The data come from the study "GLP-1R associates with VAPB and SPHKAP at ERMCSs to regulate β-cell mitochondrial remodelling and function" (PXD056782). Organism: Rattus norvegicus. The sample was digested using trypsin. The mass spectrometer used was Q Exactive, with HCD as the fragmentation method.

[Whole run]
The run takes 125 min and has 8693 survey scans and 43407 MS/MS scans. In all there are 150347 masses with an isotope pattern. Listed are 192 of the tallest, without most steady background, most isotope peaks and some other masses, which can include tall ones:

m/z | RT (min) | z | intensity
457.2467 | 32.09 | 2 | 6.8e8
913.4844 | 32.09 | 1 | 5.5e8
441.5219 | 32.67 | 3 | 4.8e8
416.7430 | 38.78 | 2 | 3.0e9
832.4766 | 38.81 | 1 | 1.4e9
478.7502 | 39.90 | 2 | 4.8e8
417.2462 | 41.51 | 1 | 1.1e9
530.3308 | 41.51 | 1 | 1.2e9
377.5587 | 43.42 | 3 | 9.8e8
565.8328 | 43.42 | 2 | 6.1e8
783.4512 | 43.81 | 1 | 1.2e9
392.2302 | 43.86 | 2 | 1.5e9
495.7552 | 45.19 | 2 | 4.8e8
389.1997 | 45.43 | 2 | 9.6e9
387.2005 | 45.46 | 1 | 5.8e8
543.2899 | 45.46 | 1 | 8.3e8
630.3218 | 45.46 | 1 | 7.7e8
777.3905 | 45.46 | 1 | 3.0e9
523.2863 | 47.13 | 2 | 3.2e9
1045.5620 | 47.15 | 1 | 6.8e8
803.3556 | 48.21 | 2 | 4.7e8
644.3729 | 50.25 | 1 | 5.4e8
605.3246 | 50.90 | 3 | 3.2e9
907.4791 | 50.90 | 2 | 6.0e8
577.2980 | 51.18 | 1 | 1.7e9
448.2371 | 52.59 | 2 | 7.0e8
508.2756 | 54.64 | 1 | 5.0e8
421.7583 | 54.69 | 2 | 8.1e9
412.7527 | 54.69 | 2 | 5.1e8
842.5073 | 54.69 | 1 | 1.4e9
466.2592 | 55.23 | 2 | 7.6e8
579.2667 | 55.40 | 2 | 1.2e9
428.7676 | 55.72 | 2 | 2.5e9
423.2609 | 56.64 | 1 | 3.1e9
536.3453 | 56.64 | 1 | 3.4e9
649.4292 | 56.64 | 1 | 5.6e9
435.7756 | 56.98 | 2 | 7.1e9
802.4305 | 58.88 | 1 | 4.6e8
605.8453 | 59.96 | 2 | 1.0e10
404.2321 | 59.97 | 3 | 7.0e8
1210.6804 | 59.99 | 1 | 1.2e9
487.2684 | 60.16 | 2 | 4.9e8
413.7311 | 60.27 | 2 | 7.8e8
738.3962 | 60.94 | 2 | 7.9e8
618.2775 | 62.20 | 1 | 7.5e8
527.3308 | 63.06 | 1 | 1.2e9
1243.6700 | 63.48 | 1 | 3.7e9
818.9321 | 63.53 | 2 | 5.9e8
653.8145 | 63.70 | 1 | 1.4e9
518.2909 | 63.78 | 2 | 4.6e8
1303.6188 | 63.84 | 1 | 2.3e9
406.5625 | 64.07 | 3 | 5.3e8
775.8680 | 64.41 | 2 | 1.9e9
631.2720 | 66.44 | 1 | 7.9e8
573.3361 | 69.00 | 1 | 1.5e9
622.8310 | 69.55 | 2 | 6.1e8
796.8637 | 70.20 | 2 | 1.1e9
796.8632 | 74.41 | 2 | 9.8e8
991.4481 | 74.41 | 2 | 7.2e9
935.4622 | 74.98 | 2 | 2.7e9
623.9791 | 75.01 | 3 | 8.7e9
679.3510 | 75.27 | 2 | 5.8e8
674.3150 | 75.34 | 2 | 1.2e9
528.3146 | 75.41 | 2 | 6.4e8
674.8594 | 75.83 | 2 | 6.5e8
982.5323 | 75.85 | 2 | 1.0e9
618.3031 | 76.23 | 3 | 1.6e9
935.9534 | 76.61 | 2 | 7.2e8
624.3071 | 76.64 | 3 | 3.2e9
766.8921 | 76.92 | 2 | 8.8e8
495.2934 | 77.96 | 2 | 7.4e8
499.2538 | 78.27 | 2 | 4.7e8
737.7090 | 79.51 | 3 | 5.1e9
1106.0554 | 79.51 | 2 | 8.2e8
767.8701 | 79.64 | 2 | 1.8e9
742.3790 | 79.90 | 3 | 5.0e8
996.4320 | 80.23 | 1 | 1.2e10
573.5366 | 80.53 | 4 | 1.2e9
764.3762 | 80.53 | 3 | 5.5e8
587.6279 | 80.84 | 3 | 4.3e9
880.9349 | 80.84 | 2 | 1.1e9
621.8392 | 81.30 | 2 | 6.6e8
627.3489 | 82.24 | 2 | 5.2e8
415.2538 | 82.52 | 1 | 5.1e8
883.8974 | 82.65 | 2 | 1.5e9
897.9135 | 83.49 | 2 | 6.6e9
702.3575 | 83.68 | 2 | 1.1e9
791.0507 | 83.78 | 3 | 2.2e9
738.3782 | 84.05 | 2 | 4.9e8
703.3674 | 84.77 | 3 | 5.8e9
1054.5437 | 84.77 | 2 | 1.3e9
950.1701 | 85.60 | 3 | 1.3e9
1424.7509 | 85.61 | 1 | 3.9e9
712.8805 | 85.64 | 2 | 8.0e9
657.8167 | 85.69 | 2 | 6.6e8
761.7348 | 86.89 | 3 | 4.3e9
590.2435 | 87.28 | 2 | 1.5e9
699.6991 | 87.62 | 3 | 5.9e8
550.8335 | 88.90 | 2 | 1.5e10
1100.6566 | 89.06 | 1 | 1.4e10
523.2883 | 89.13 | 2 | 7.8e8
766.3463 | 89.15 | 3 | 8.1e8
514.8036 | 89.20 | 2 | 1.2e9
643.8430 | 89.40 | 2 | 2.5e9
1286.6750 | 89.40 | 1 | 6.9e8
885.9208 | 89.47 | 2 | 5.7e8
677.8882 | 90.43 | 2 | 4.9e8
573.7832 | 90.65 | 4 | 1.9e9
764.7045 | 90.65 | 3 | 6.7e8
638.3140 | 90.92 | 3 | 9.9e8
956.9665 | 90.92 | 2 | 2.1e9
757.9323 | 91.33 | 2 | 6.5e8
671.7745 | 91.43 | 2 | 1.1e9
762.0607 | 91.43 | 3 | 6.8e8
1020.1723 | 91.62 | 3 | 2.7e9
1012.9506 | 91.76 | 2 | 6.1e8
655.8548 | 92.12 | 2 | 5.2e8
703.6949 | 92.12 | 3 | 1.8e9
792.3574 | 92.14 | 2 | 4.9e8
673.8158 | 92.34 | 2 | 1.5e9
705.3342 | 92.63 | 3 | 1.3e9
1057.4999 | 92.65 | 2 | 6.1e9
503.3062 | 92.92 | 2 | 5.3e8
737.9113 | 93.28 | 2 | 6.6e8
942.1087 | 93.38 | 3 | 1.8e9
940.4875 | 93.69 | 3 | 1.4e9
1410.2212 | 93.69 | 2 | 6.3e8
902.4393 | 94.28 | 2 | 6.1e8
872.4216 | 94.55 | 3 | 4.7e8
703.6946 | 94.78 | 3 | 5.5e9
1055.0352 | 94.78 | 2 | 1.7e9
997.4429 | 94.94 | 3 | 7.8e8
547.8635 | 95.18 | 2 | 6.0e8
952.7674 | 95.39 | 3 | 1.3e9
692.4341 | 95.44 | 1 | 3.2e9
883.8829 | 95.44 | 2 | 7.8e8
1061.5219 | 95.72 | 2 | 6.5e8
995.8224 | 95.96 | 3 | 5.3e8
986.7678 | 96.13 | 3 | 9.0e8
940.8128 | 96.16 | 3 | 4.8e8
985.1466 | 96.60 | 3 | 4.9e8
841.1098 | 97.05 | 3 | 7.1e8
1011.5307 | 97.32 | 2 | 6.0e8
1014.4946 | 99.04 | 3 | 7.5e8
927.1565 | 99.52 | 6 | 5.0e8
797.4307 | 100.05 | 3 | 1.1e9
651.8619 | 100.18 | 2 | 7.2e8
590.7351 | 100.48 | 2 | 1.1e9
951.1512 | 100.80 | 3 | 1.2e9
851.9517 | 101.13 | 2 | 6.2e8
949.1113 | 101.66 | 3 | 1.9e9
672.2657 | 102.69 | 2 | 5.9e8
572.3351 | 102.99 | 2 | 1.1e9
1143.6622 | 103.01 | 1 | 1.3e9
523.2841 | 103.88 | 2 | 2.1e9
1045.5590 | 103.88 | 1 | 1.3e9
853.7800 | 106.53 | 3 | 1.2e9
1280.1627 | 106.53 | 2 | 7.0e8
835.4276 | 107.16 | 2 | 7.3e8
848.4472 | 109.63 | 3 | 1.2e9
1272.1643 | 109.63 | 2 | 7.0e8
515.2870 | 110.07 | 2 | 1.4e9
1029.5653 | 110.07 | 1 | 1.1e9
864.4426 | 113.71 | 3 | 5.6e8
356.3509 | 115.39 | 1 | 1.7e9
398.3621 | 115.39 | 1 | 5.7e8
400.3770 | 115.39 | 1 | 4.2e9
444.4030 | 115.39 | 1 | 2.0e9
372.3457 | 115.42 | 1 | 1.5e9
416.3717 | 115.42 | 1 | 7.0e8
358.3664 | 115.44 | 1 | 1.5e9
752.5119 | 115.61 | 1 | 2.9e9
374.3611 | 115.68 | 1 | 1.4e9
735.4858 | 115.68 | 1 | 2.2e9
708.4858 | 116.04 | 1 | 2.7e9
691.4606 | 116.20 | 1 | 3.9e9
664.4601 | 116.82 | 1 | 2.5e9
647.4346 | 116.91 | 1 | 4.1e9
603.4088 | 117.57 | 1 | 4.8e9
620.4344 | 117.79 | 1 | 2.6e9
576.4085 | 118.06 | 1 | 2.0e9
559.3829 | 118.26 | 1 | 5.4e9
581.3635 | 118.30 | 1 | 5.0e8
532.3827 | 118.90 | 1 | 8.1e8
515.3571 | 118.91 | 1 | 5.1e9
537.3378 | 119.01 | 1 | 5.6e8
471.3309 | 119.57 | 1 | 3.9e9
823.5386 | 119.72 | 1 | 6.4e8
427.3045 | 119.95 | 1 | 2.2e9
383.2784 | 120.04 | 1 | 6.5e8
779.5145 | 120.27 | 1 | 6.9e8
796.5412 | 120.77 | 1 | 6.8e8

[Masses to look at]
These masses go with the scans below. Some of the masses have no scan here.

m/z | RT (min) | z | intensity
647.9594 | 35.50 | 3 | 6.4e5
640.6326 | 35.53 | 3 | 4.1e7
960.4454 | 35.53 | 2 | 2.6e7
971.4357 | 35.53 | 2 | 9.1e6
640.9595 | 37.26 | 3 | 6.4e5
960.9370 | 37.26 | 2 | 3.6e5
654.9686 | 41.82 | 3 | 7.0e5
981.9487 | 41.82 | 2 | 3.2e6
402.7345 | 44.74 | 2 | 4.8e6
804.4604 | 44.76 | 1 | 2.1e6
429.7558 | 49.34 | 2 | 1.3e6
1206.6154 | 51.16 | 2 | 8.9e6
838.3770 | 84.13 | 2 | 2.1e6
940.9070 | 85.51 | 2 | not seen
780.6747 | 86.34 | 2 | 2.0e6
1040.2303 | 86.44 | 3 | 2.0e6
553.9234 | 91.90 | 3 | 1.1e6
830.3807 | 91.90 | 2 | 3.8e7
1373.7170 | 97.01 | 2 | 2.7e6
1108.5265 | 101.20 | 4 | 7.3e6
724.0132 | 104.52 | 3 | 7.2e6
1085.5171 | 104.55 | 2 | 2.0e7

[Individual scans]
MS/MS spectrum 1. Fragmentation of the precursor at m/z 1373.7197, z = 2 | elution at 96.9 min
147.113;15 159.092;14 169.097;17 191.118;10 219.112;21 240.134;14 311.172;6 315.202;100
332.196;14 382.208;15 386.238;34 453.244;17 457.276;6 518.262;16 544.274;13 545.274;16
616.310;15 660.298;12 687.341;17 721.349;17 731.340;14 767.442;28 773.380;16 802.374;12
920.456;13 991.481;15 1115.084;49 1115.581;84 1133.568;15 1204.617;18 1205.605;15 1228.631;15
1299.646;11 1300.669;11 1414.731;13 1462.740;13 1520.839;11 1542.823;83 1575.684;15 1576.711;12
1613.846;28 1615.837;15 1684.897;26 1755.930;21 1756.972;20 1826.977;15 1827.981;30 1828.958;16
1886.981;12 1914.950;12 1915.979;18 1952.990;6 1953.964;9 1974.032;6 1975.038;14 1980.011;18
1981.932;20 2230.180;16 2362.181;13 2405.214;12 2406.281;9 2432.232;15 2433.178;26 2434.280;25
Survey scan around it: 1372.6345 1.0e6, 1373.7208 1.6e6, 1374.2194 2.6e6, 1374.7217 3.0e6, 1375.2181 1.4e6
Proposed peptide: no confident match

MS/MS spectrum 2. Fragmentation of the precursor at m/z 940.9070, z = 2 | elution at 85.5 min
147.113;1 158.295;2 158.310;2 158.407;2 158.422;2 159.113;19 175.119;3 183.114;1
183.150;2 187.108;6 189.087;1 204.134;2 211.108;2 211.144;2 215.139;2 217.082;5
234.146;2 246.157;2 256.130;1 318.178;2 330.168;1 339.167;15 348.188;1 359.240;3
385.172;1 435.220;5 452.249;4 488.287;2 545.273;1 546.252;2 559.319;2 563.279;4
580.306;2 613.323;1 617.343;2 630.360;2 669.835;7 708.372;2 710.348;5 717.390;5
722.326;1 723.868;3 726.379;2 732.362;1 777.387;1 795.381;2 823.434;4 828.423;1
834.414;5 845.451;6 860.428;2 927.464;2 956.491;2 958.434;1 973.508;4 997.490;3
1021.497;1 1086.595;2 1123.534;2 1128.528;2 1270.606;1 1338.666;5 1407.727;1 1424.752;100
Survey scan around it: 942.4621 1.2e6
Proposed peptide: SVTDCTSNFCLFQSNSK [99%]
Fragment assignments:
147.113 y(1)
159.113 a(2)
187.108 b(2)
234.146 y(2)
348.188 y(3)
385.172 b(4)-H2O
435.220 y(4)
545.273 y(5)-H2O
546.252 y(5)-NH3
563.279 y(5)
710.348 y(6)
823.434 y(7)

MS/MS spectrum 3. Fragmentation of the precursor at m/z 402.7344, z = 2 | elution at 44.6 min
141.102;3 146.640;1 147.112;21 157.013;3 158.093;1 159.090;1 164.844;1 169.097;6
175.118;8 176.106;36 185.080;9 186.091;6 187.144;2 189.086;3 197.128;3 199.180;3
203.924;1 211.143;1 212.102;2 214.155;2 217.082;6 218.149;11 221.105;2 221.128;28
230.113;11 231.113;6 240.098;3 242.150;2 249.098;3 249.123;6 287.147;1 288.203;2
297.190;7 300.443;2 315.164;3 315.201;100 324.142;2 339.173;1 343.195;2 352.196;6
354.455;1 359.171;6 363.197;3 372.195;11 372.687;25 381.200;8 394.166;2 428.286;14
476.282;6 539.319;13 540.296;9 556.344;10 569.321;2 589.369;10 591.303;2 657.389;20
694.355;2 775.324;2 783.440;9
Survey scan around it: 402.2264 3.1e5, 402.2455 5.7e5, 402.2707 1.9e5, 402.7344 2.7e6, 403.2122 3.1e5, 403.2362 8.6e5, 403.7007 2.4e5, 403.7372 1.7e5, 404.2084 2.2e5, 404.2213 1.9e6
Proposed peptide: FTQIPAK [99%]
Fragment assignments:
141.102 internal-PA-CO
147.112 y(1)
169.097 internal-PA
211.143 internal-IP
212.102 internal-TQ-H2O
214.155 internal-QI-CO
218.149 y(2)
221.128 a(2)
230.113 internal-TQ
231.113 b(2)-H2O
242.150 internal-QI
249.123 b(2)
297.190 y(3)-H2O
315.201 y(3)
343.195 internal-TQI
359.171 b(3)-H2O
428.286 y(4)
539.319 y(5)-NH3
556.344 y(5)
657.389 y(6)

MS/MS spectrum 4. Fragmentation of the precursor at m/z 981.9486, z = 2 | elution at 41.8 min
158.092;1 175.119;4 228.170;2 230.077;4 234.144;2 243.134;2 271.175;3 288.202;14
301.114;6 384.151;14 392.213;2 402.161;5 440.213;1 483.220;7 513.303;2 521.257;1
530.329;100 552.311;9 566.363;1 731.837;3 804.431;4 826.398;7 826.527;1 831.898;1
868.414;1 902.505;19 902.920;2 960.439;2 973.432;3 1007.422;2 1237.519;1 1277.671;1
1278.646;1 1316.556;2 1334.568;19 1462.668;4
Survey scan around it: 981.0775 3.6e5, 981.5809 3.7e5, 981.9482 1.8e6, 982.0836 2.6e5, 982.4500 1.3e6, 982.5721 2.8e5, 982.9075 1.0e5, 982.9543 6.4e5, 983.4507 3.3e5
Proposed peptide: (carb)-DAATVKPTENNEEESASK [90%]
Fragment assignments:
230.077 b(2)
234.144 y(2)
301.114 b(3)
384.151 b(4)-H2O
392.213 y(4)
402.161 b(4)
483.220 b(5)-H2O
521.257 y(5)
731.837 y(13)++
831.898 y(15)++
973.432 precursor-NH3++
1007.422 y(9)
1237.519 y(11)
1316.556 y(12)-H2O
1334.568 y(12)
1462.668 y(13)

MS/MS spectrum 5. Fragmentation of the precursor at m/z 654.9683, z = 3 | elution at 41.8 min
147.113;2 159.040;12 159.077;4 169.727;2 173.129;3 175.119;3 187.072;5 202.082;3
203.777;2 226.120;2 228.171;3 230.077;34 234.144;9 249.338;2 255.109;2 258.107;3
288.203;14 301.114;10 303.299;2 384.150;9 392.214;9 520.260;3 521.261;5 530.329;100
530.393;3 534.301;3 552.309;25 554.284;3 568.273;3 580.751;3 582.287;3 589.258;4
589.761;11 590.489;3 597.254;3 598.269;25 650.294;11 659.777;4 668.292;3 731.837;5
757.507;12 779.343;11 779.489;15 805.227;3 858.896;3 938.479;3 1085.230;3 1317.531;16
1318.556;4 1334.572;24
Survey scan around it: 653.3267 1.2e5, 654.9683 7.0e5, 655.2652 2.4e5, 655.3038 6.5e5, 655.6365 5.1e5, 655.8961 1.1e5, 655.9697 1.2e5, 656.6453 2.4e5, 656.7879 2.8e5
The same neutral mass as scan 4, in a different charge state and at about the same time. Recurring here: that scan's b(2), b(3), y(2), y(4), y(5), y(12) and y(13)++.
Proposed peptide: (carb)-DAATVKPTENNEEESASK [85%]
Fragment assignments:
147.113 y(1)
159.040 b(1)
202.082 a(2)
230.077 b(2)
234.144 y(2)
301.114 b(3)
384.150 b(4)-H2O
392.214 y(4)
521.261 y(5)
650.294 y(6)
731.837 y(13)++
779.343 y(7)
858.896 y(16)-NH3++
1334.572 y(12)

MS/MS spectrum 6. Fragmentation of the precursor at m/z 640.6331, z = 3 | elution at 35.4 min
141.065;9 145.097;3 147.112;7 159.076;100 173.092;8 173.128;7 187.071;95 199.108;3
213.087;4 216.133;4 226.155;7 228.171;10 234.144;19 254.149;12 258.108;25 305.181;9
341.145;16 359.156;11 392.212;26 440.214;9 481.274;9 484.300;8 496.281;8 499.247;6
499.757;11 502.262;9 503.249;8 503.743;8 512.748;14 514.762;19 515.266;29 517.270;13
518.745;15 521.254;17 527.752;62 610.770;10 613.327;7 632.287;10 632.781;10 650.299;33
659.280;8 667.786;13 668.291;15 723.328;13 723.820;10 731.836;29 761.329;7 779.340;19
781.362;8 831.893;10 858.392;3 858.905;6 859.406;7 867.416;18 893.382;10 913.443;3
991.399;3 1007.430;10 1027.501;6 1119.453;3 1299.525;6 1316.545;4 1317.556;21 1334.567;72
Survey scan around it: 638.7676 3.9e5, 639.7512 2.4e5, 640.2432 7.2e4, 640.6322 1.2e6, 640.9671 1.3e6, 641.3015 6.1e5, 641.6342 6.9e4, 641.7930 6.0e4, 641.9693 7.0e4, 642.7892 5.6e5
Relative to scan 4, this peptide measures about 43.01 Da lighter. The peaks in common include that scan's y(2), y(4), y(5), y(9), y(12), y(13)++ and y(15)++. Shifted by that mass: scan 4's b(2) to 187.071, b(3) to 258.108, b(4) to 359.156.
Proposed peptide: DAATVKPTENNEEESASK [99%]
Fragment assignments:
145.097 internal-AT-CO
147.112 y(1)
159.076 a(2)
173.092 internal-AT
187.071 b(2)
199.108 internal-PT
216.133 y(2)-H2O
226.155 internal-KP
228.171 internal-VK
234.144 y(2)
258.108 b(3)
305.181 y(3)
341.145 b(4)-H2O
359.156 b(4)
392.212 y(4)
440.214 b(5)-H2O
503.249 y(5)-H2O
521.254 y(5)
632.287 y(6)-H2O
650.299 y(6)
659.280 y(12)-NH3++
667.786 y(12)++
668.291 y(12)++ iso1
723.328 y(13)-NH3++
731.836 y(13)++
761.329 y(7)-H2O
779.340 y(7)
781.362 y(14)++
831.893 y(15)++
858.905 y(16)-NH3++
859.406 y(16)-NH3++ iso1
867.416 y(16)++
893.382 y(8)
1007.430 y(9)
1027.501 b(10)
1316.545 y(12)-H2O
1334.567 y(12)

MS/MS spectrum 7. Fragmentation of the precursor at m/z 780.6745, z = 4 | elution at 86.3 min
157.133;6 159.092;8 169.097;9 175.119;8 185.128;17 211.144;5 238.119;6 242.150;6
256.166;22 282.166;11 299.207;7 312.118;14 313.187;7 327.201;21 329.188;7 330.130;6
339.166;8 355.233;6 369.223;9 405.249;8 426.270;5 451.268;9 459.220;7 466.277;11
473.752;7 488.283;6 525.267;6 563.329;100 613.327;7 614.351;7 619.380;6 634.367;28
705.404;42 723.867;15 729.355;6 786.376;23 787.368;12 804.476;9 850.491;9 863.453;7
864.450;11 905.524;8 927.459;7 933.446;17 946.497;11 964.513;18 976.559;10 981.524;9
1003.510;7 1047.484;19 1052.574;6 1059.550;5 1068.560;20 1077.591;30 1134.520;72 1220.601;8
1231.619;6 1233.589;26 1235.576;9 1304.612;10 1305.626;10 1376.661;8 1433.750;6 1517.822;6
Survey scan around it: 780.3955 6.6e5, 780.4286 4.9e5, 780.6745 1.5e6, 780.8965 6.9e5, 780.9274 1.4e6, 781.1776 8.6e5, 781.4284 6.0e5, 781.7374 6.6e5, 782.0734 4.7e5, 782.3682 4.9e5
Proposed peptide: GTDGKPPPLTLPASTPAPTETLATVAAPPPPR with an M+1 precursor [90%]
Fragment assignments:
175.119 y(1)
242.150 internal-VAA
282.166 y(5)++
369.223 y(3)
405.249 internal-PPPL
459.220 b(5)
466.277 y(4)
473.752 b(10)-H2O++
525.267 internal-PASTPA
563.329 y(5)
614.351 b(13)-H2O++
619.380 internal-PPPLTL
634.367 y(6)
705.404 y(7)
804.476 y(8)
863.453 b(9)
864.450 b(9) iso1
905.524 y(9)
946.497 b(10)-H2O
964.513 b(10)
976.559 y(10)
1077.591 b(11)
1433.750 b(15)
1517.822 y(15)

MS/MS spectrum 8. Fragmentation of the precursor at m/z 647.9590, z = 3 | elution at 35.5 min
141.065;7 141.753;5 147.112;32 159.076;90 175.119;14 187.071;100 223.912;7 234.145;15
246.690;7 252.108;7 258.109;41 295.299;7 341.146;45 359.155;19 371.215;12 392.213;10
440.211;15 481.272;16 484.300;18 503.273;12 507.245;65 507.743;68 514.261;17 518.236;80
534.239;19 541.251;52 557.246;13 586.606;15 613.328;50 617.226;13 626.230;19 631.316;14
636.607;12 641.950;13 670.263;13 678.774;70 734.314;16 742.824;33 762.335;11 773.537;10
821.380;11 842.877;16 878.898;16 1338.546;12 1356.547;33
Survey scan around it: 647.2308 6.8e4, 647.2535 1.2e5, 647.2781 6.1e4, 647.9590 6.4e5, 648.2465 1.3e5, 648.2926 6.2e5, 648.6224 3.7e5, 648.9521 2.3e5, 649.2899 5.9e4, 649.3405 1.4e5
Compared with scan 6, this peptide measures about 21.98 Da heavier. Shared peaks include that scan's b(2), b(3), b(4), y(1), y(2) and y(4). Shifted by that mass, divided by the ion's charge: scan 6's y(12) to 1356.547, y(12)++ to 678.774, y(13)++ to 742.824, y(15)++ to 842.877.
Proposed peptide: DAATVKPTENNEEESASK and a sodium ion in place of a proton (+21.982 Da), position not fixed by the fragments [90%]
Fragment assignments:
147.112 y(1)
159.076 a(2)
187.071 b(2)
234.145 y(2)
258.109 b(3)
341.146 b(4)-H2O
359.155 b(4)
392.213 y(4)
440.211 b(5)-H2O
514.261 b(10)++
641.950 precursor-H2O+++
670.263 y(12)-NH3++
678.774 y(12)++
734.314 y(13)-NH3++
742.824 y(13)++
842.877 y(15)++
1338.546 y(12)-H2O
1356.547 y(12)

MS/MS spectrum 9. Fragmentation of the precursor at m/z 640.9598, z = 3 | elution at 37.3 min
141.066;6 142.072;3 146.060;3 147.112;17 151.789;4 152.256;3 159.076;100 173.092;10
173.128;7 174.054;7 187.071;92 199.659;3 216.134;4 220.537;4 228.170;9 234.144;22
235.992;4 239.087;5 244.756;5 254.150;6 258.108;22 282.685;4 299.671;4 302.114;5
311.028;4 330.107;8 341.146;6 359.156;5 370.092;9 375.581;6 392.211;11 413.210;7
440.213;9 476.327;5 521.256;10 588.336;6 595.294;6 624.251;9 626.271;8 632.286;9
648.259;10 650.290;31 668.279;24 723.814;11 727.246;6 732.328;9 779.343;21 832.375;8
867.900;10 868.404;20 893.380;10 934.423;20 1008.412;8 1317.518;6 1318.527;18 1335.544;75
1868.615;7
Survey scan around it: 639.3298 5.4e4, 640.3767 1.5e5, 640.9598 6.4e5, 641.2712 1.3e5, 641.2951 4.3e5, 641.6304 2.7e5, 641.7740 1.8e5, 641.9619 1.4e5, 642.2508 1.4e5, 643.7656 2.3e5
Compared with scan 6, the neutral mass is about 0.98 Da heavier. Recurring here: scan 6's b(4), y(1), y(2), y(4), y(5), y(6), y(7) and y(8). Shifted by that mass, divided by the ion's charge: scan 6's y(9) to 1008.412, y(12) to 1335.544, y(12)++ to 668.279, y(13)++ to 732.328, y(15)++ to 832.375.
Proposed peptide: DAATVKPTEN(deam)NEEESASK [90%]; or DAATVKPTENN(deam)EEESASK [10%]
Fragment assignments for the leading candidate:
147.112 y(1)
159.076 a(2)
173.092 internal-AT
187.071 b(2)
216.134 y(2)-H2O
228.170 internal-VK
234.144 y(2)
258.108 b(3)
341.146 b(4)-H2O
359.156 b(4)
392.211 y(4)
440.213 b(5)-H2O
521.256 y(5)
632.286 y(6)-H2O
650.290 y(6)
668.279 y(12)++
723.814 y(13)-NH3++
732.328 y(13)++
779.343 y(7)
832.375 y(15)++
867.900 y(16)++
868.404 y(16)++ iso1
893.380 y(8)
1008.412 y(9)
1318.527 y(12)-NH3
1335.544 y(12)

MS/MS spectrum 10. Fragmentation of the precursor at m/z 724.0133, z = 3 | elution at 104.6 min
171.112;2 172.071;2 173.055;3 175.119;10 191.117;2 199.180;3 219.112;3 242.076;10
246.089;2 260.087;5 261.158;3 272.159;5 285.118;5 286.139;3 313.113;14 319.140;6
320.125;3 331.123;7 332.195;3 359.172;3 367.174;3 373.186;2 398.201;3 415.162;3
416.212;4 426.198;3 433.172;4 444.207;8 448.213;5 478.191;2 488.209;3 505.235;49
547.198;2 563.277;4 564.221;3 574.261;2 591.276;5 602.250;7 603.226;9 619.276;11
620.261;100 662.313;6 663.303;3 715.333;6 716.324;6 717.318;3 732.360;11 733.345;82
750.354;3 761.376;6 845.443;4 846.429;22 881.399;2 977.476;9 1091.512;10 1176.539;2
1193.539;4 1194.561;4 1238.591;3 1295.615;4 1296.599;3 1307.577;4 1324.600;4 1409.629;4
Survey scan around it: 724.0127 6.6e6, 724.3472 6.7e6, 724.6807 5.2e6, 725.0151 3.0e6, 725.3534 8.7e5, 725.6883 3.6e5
Proposed peptide: GDSALFAVNGFNMLIN(deam)GGSER [99%]
Fragment assignments:
171.112 internal-AV
172.071 internal-NG
173.055 b(2)
175.119 y(1)
191.117 internal-FA-CO
219.112 internal-FA
242.076 b(3)-H2O
246.089 internal-NM
260.087 b(3)
261.158 internal-LF
272.159 internal-SAL
286.139 internal-IN(deam)G
313.113 b(4)-H2O
319.140 internal-NGF
331.123 b(4)
332.195 internal-ALF
359.172 internal-NML
367.174 y(7)++
373.186 y(3)-H2O
416.212 a(5)
426.198 b(5)-H2O
444.207 b(5)
448.213 y(4)
488.209 y(5)-NH3
505.235 y(5)
563.277 a(6)
591.276 b(6)
602.250 y(6)-H2O
620.261 y(6)
662.313 b(7)
715.333 y(7)-H2O
716.324 y(7)-NH3
733.345 y(7)
761.376 b(8)
846.429 y(8)
977.476 y(9)
1091.512 y(10)
1176.539 b(12)-NH3
1238.591 y(11)
1296.599 a(13)
1307.577 b(13)-NH3
1324.600 b(13)

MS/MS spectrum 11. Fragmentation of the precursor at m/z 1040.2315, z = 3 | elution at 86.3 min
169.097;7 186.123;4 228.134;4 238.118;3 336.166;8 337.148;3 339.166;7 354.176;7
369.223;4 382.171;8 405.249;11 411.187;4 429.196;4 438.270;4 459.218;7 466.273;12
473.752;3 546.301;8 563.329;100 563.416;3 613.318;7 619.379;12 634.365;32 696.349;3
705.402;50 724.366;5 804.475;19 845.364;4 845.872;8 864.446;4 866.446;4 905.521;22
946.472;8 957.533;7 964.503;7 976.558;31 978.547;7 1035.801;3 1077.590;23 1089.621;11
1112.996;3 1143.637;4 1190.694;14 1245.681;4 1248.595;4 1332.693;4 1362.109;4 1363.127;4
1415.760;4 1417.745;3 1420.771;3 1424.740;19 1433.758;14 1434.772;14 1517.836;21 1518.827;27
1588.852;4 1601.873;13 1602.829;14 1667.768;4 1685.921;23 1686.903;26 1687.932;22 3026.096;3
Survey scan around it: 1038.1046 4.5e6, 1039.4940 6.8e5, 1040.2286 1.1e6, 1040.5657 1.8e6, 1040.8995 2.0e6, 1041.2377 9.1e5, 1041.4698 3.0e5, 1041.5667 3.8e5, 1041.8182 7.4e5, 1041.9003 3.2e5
Proposed peptide: GTDGKPPPLTLPASTPAPTETLATVAAPPPPR [99%]
Fragment assignments:
169.097 internal-PA
186.123 internal-GK
369.223 y(3)
405.249 internal-PPPL
429.196 internal-PTET
459.218 b(5)
466.273 y(4)
473.752 b(10)-H2O++
546.301 y(5)-NH3
563.329 y(5)
613.318 internal-PTETLA
619.379 internal-PPPLTL
634.365 y(6)
705.402 y(7)
804.475 y(8)
905.521 y(9)
964.503 b(10)
976.558 y(10)
1077.590 b(11)
1089.621 y(11)
1190.694 y(12)
1245.681 b(13)
1332.693 b(14)
1415.760 b(15)-H2O
1420.771 y(14)
1433.758 b(15)
1434.772 b(15) iso1
1517.836 y(15)
1518.827 y(15) iso1
1588.852 y(16)
1601.873 b(17)
1685.921 y(17)

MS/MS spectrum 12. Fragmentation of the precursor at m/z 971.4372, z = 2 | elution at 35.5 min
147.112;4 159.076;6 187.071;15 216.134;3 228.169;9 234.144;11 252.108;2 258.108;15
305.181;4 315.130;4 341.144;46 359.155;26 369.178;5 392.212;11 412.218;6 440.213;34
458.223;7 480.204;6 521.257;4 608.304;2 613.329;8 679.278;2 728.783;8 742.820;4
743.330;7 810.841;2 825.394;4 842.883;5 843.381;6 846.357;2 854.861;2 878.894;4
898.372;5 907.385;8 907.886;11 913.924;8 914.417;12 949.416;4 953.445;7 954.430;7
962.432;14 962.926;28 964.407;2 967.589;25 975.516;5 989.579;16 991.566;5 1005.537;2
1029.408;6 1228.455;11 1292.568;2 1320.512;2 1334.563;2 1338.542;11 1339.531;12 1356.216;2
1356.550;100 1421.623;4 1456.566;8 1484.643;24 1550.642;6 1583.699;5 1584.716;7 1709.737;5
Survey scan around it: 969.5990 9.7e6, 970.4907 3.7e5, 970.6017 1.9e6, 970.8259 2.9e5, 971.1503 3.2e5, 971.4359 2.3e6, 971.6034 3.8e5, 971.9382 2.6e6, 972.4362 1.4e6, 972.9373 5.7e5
The same neutral mass as scan 8, in a different charge state and at about the same time. Shared peaks include that scan's b(3), b(4), y(1), y(2), y(4), y(12), y(13)++ and y(15)++.
Proposed peptide: DAATVKPTENNEEESASK and a sodium ion in place of a proton (+21.982 Da), position not fixed by the fragments [90%]
Fragment assignments:
147.112 y(1)
159.076 a(2)
187.071 b(2)
216.134 y(2)-H2O
228.169 internal-VK
234.144 y(2)
258.108 b(3)
305.181 y(3)
341.144 b(4)-H2O
359.155 b(4)
392.212 y(4)
440.213 b(5)-H2O
458.223 b(5)
521.257 y(5)
742.820 y(13)++
810.841 b(15)-NH3++
842.883 y(15)++
843.381 y(15)++ iso1
846.357 b(16)-NH3++
854.861 b(16)++
898.372 b(17)++
913.924 y(17)++
914.417 y(17)++ iso1
962.432 precursor-H2O++
962.926 precursor-NH3++
1029.408 y(9)
1292.568 b(12)
1338.542 y(12)-H2O
1339.531 y(12)-NH3
1356.550 y(12)
1421.623 b(13)
1484.643 y(13)
1550.642 b(14)
1583.699 y(14)
1584.716 y(14) iso1

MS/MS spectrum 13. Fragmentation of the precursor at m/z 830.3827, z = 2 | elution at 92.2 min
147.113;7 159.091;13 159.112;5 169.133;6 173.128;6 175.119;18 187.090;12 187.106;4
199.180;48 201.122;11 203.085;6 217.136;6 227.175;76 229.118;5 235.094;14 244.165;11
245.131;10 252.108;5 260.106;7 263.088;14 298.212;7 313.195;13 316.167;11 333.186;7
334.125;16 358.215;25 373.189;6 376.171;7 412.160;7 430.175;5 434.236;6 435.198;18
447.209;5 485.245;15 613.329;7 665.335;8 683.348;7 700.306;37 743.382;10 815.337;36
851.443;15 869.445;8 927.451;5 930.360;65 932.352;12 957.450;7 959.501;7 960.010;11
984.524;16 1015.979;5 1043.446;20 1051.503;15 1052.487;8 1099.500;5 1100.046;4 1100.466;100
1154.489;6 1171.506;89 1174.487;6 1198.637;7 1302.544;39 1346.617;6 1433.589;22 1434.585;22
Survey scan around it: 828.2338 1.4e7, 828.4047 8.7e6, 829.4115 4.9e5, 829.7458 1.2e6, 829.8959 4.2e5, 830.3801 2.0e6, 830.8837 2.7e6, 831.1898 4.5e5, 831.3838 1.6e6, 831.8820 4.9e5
Proposed peptide: LLMMAGIDDCYTSAR [99%]
Fragment assignments:
175.119 y(1)
199.180 a(2)
201.122 internal-ID-CO
203.085 internal-MA
217.136 internal-LM-CO
227.175 b(2)
229.118 internal-ID
235.094 internal-MM-CO
245.131 internal-LM
260.106 internal-MAG
263.088 internal-MM
333.186 y(3)
334.125 internal-MMA
358.215 b(3)
373.189 internal-MAGI
376.171 internal-LMM
434.236 y(4)
447.209 internal-LMMA
700.306 y(6)
815.337 y(7)
930.360 y(8)
1043.446 y(9)
1100.466 y(10)
1171.506 y(11)
1302.544 y(12)
1433.589 y(13)
1434.585 y(13) iso1

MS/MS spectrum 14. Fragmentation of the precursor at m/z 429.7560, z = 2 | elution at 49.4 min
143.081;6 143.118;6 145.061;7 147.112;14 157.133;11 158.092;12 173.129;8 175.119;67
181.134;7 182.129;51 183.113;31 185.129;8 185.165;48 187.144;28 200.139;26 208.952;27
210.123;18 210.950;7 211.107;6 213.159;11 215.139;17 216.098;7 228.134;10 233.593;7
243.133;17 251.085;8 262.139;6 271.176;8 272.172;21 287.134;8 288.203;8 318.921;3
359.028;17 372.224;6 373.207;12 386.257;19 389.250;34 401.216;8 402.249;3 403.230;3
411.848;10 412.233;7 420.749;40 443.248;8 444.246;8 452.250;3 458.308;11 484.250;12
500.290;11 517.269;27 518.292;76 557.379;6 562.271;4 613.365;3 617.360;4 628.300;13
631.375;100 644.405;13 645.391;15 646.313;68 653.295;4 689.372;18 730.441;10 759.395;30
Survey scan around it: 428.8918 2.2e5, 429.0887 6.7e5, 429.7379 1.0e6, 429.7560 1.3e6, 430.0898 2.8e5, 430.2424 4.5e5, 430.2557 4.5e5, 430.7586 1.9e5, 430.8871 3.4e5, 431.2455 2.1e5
Proposed peptide: QVIETIR [98%]
Fragment assignments:
158.092 y(1)-NH3
175.119 y(1)
200.139 a(2)
210.123 b(2)-H2O
211.107 b(2)-NH3
228.134 b(2)
271.176 y(2)-NH3
288.203 y(2)
372.224 y(3)-NH3
389.250 y(3)
420.749 precursor-H2O++
443.248 internal-VIET
452.250 b(4)-H2O
518.292 y(4)
613.365 y(5)-H2O
631.375 y(5)
730.441 y(6)
Apparently also in the isolation window: SGASVVAIR, 2+, precursor 430.25. Ions: b(2) 145.061, b(3) 216.098, y(4) 458.308, y(5) 557.379, y(6) 644.405

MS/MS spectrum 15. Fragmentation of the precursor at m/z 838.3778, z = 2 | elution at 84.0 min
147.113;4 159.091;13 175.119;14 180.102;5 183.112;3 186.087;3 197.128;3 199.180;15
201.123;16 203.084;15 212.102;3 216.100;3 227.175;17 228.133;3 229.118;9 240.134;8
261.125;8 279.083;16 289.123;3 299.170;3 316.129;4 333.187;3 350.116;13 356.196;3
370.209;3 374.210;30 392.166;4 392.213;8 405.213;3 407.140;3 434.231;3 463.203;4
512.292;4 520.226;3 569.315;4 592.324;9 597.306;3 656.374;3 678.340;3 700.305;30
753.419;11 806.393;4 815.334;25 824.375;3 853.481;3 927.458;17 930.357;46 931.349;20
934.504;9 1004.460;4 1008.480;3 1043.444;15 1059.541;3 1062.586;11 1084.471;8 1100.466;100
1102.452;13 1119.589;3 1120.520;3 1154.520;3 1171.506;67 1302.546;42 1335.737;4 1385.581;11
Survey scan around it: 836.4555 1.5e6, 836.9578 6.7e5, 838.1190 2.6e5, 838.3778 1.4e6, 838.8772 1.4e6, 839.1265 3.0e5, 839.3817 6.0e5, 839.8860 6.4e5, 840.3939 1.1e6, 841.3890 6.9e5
Against scan 13, the neutral mass is about 15.99 Da heavier. Recurring here: scan 13's y(4), y(6), y(7), y(8), y(9), y(10), y(11) and y(12). Shifted by that mass: scan 13's b(3) to 374.210.
Proposed peptide: LLM(ox)MAGIDDCYTSAR [99%]
Fragment assignments:
175.119 y(1)
199.180 a(2)
201.123 internal-ID-CO
203.084 internal-MA
227.175 b(2)
229.118 internal-ID
261.125 internal-LM(ox)
279.083 internal-M(ox)M
333.187 y(3)
356.196 b(3)-H2O
374.210 b(3)
392.166 internal-LM(ox)M
407.140 internal-M(ox)MAG
434.231 y(4)
463.203 internal-LM(ox)MA
512.292 b(5)-CH4SO
597.306 y(5)
700.305 y(6)
815.334 y(7)
930.357 y(8)
1043.444 y(9)
1100.466 y(10)
1171.506 y(11)
1302.546 y(12)
1385.581 y(13)-CH4SO

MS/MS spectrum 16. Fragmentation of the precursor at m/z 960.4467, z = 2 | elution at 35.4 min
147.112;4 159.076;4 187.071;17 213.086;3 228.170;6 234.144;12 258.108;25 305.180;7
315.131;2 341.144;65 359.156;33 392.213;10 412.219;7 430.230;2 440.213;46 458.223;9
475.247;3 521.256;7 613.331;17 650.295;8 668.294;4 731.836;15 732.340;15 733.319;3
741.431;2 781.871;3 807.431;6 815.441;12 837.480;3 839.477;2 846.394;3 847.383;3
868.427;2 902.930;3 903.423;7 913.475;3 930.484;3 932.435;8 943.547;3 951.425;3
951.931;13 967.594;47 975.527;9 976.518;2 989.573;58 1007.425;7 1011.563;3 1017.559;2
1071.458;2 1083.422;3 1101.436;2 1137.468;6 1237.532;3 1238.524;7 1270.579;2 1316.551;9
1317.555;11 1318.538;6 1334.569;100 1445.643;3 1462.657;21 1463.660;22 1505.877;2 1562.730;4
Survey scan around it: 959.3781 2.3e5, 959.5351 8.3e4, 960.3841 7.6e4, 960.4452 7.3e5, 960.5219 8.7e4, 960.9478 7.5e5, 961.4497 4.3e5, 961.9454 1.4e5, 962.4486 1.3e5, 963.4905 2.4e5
Same neutral mass as scan 6, at another charge and at about the same time. Shared peaks include scan 6's y(2), y(3), y(4), y(5), y(6), y(9), y(12) and y(13)++.
Proposed peptide: DAATVKPTENNEEESASK [99%]
Fragment assignments:
147.112 y(1)
159.076 a(2)
187.071 b(2)
228.170 internal-VK
234.144 y(2)
258.108 b(3)
305.180 y(3)
341.144 b(4)-H2O
359.156 b(4)
392.213 y(4)
430.230 a(5)
440.213 b(5)-H2O
458.223 b(5)
521.256 y(5)
650.295 y(6)
731.836 y(13)++
732.340 y(13)++ iso1
902.930 y(17)++
951.931 precursor-NH3++
1007.425 y(9)
1270.579 b(12)
1316.551 y(12)-H2O
1317.555 y(12)-NH3
1334.569 y(12)
1445.643 y(13)-NH3
1462.657 y(13)
1463.660 y(13) iso1

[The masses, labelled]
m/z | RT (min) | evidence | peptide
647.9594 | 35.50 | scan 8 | DAATVKPTENNEEESASK plus a sodium ion in place of a proton (+21.982 Da), site not determined
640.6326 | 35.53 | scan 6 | DAATVKPTENNEEESASK
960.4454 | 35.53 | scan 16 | DAATVKPTENNEEESASK
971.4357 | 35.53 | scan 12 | DAATVKPTENNEEESASK + a sodium ion in place of a proton (+21.982 Da) (site open)
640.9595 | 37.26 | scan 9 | DAATVKPTEN(deam)NEEESASK (site uncertain)
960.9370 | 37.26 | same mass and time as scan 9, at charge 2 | DAATVKPTEN(deam)NEEESASK (site uncertain)
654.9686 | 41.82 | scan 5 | (carb)-DAATVKPTENNEEESASK
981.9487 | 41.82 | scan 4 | (carb)-DAATVKPTENNEEESASK
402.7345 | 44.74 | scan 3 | FTQIPAK
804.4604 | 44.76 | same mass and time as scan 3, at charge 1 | FTQIPAK
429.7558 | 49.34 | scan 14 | QVIETIR
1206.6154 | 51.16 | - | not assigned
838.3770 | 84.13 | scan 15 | LLM(ox)MAGIDDCYTSAR
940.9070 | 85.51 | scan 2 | SVTDCTSNFCLFQSNSK
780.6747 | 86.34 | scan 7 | GTDGKPPPLTLPASTPAPTETLATVAAPPPPR with an M+1 precursor
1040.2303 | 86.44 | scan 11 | GTDGKPPPLTLPASTPAPTETLATVAAPPPPR
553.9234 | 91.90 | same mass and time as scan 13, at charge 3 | LLMMAGIDDCYTSAR
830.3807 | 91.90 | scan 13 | LLMMAGIDDCYTSAR
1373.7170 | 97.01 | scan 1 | not assigned
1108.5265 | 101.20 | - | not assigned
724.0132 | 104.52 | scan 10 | GDSALFAVNGFNMLIN(deam)GGSER
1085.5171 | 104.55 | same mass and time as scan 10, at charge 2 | GDSALFAVNGFNMLIN(deam)GGSER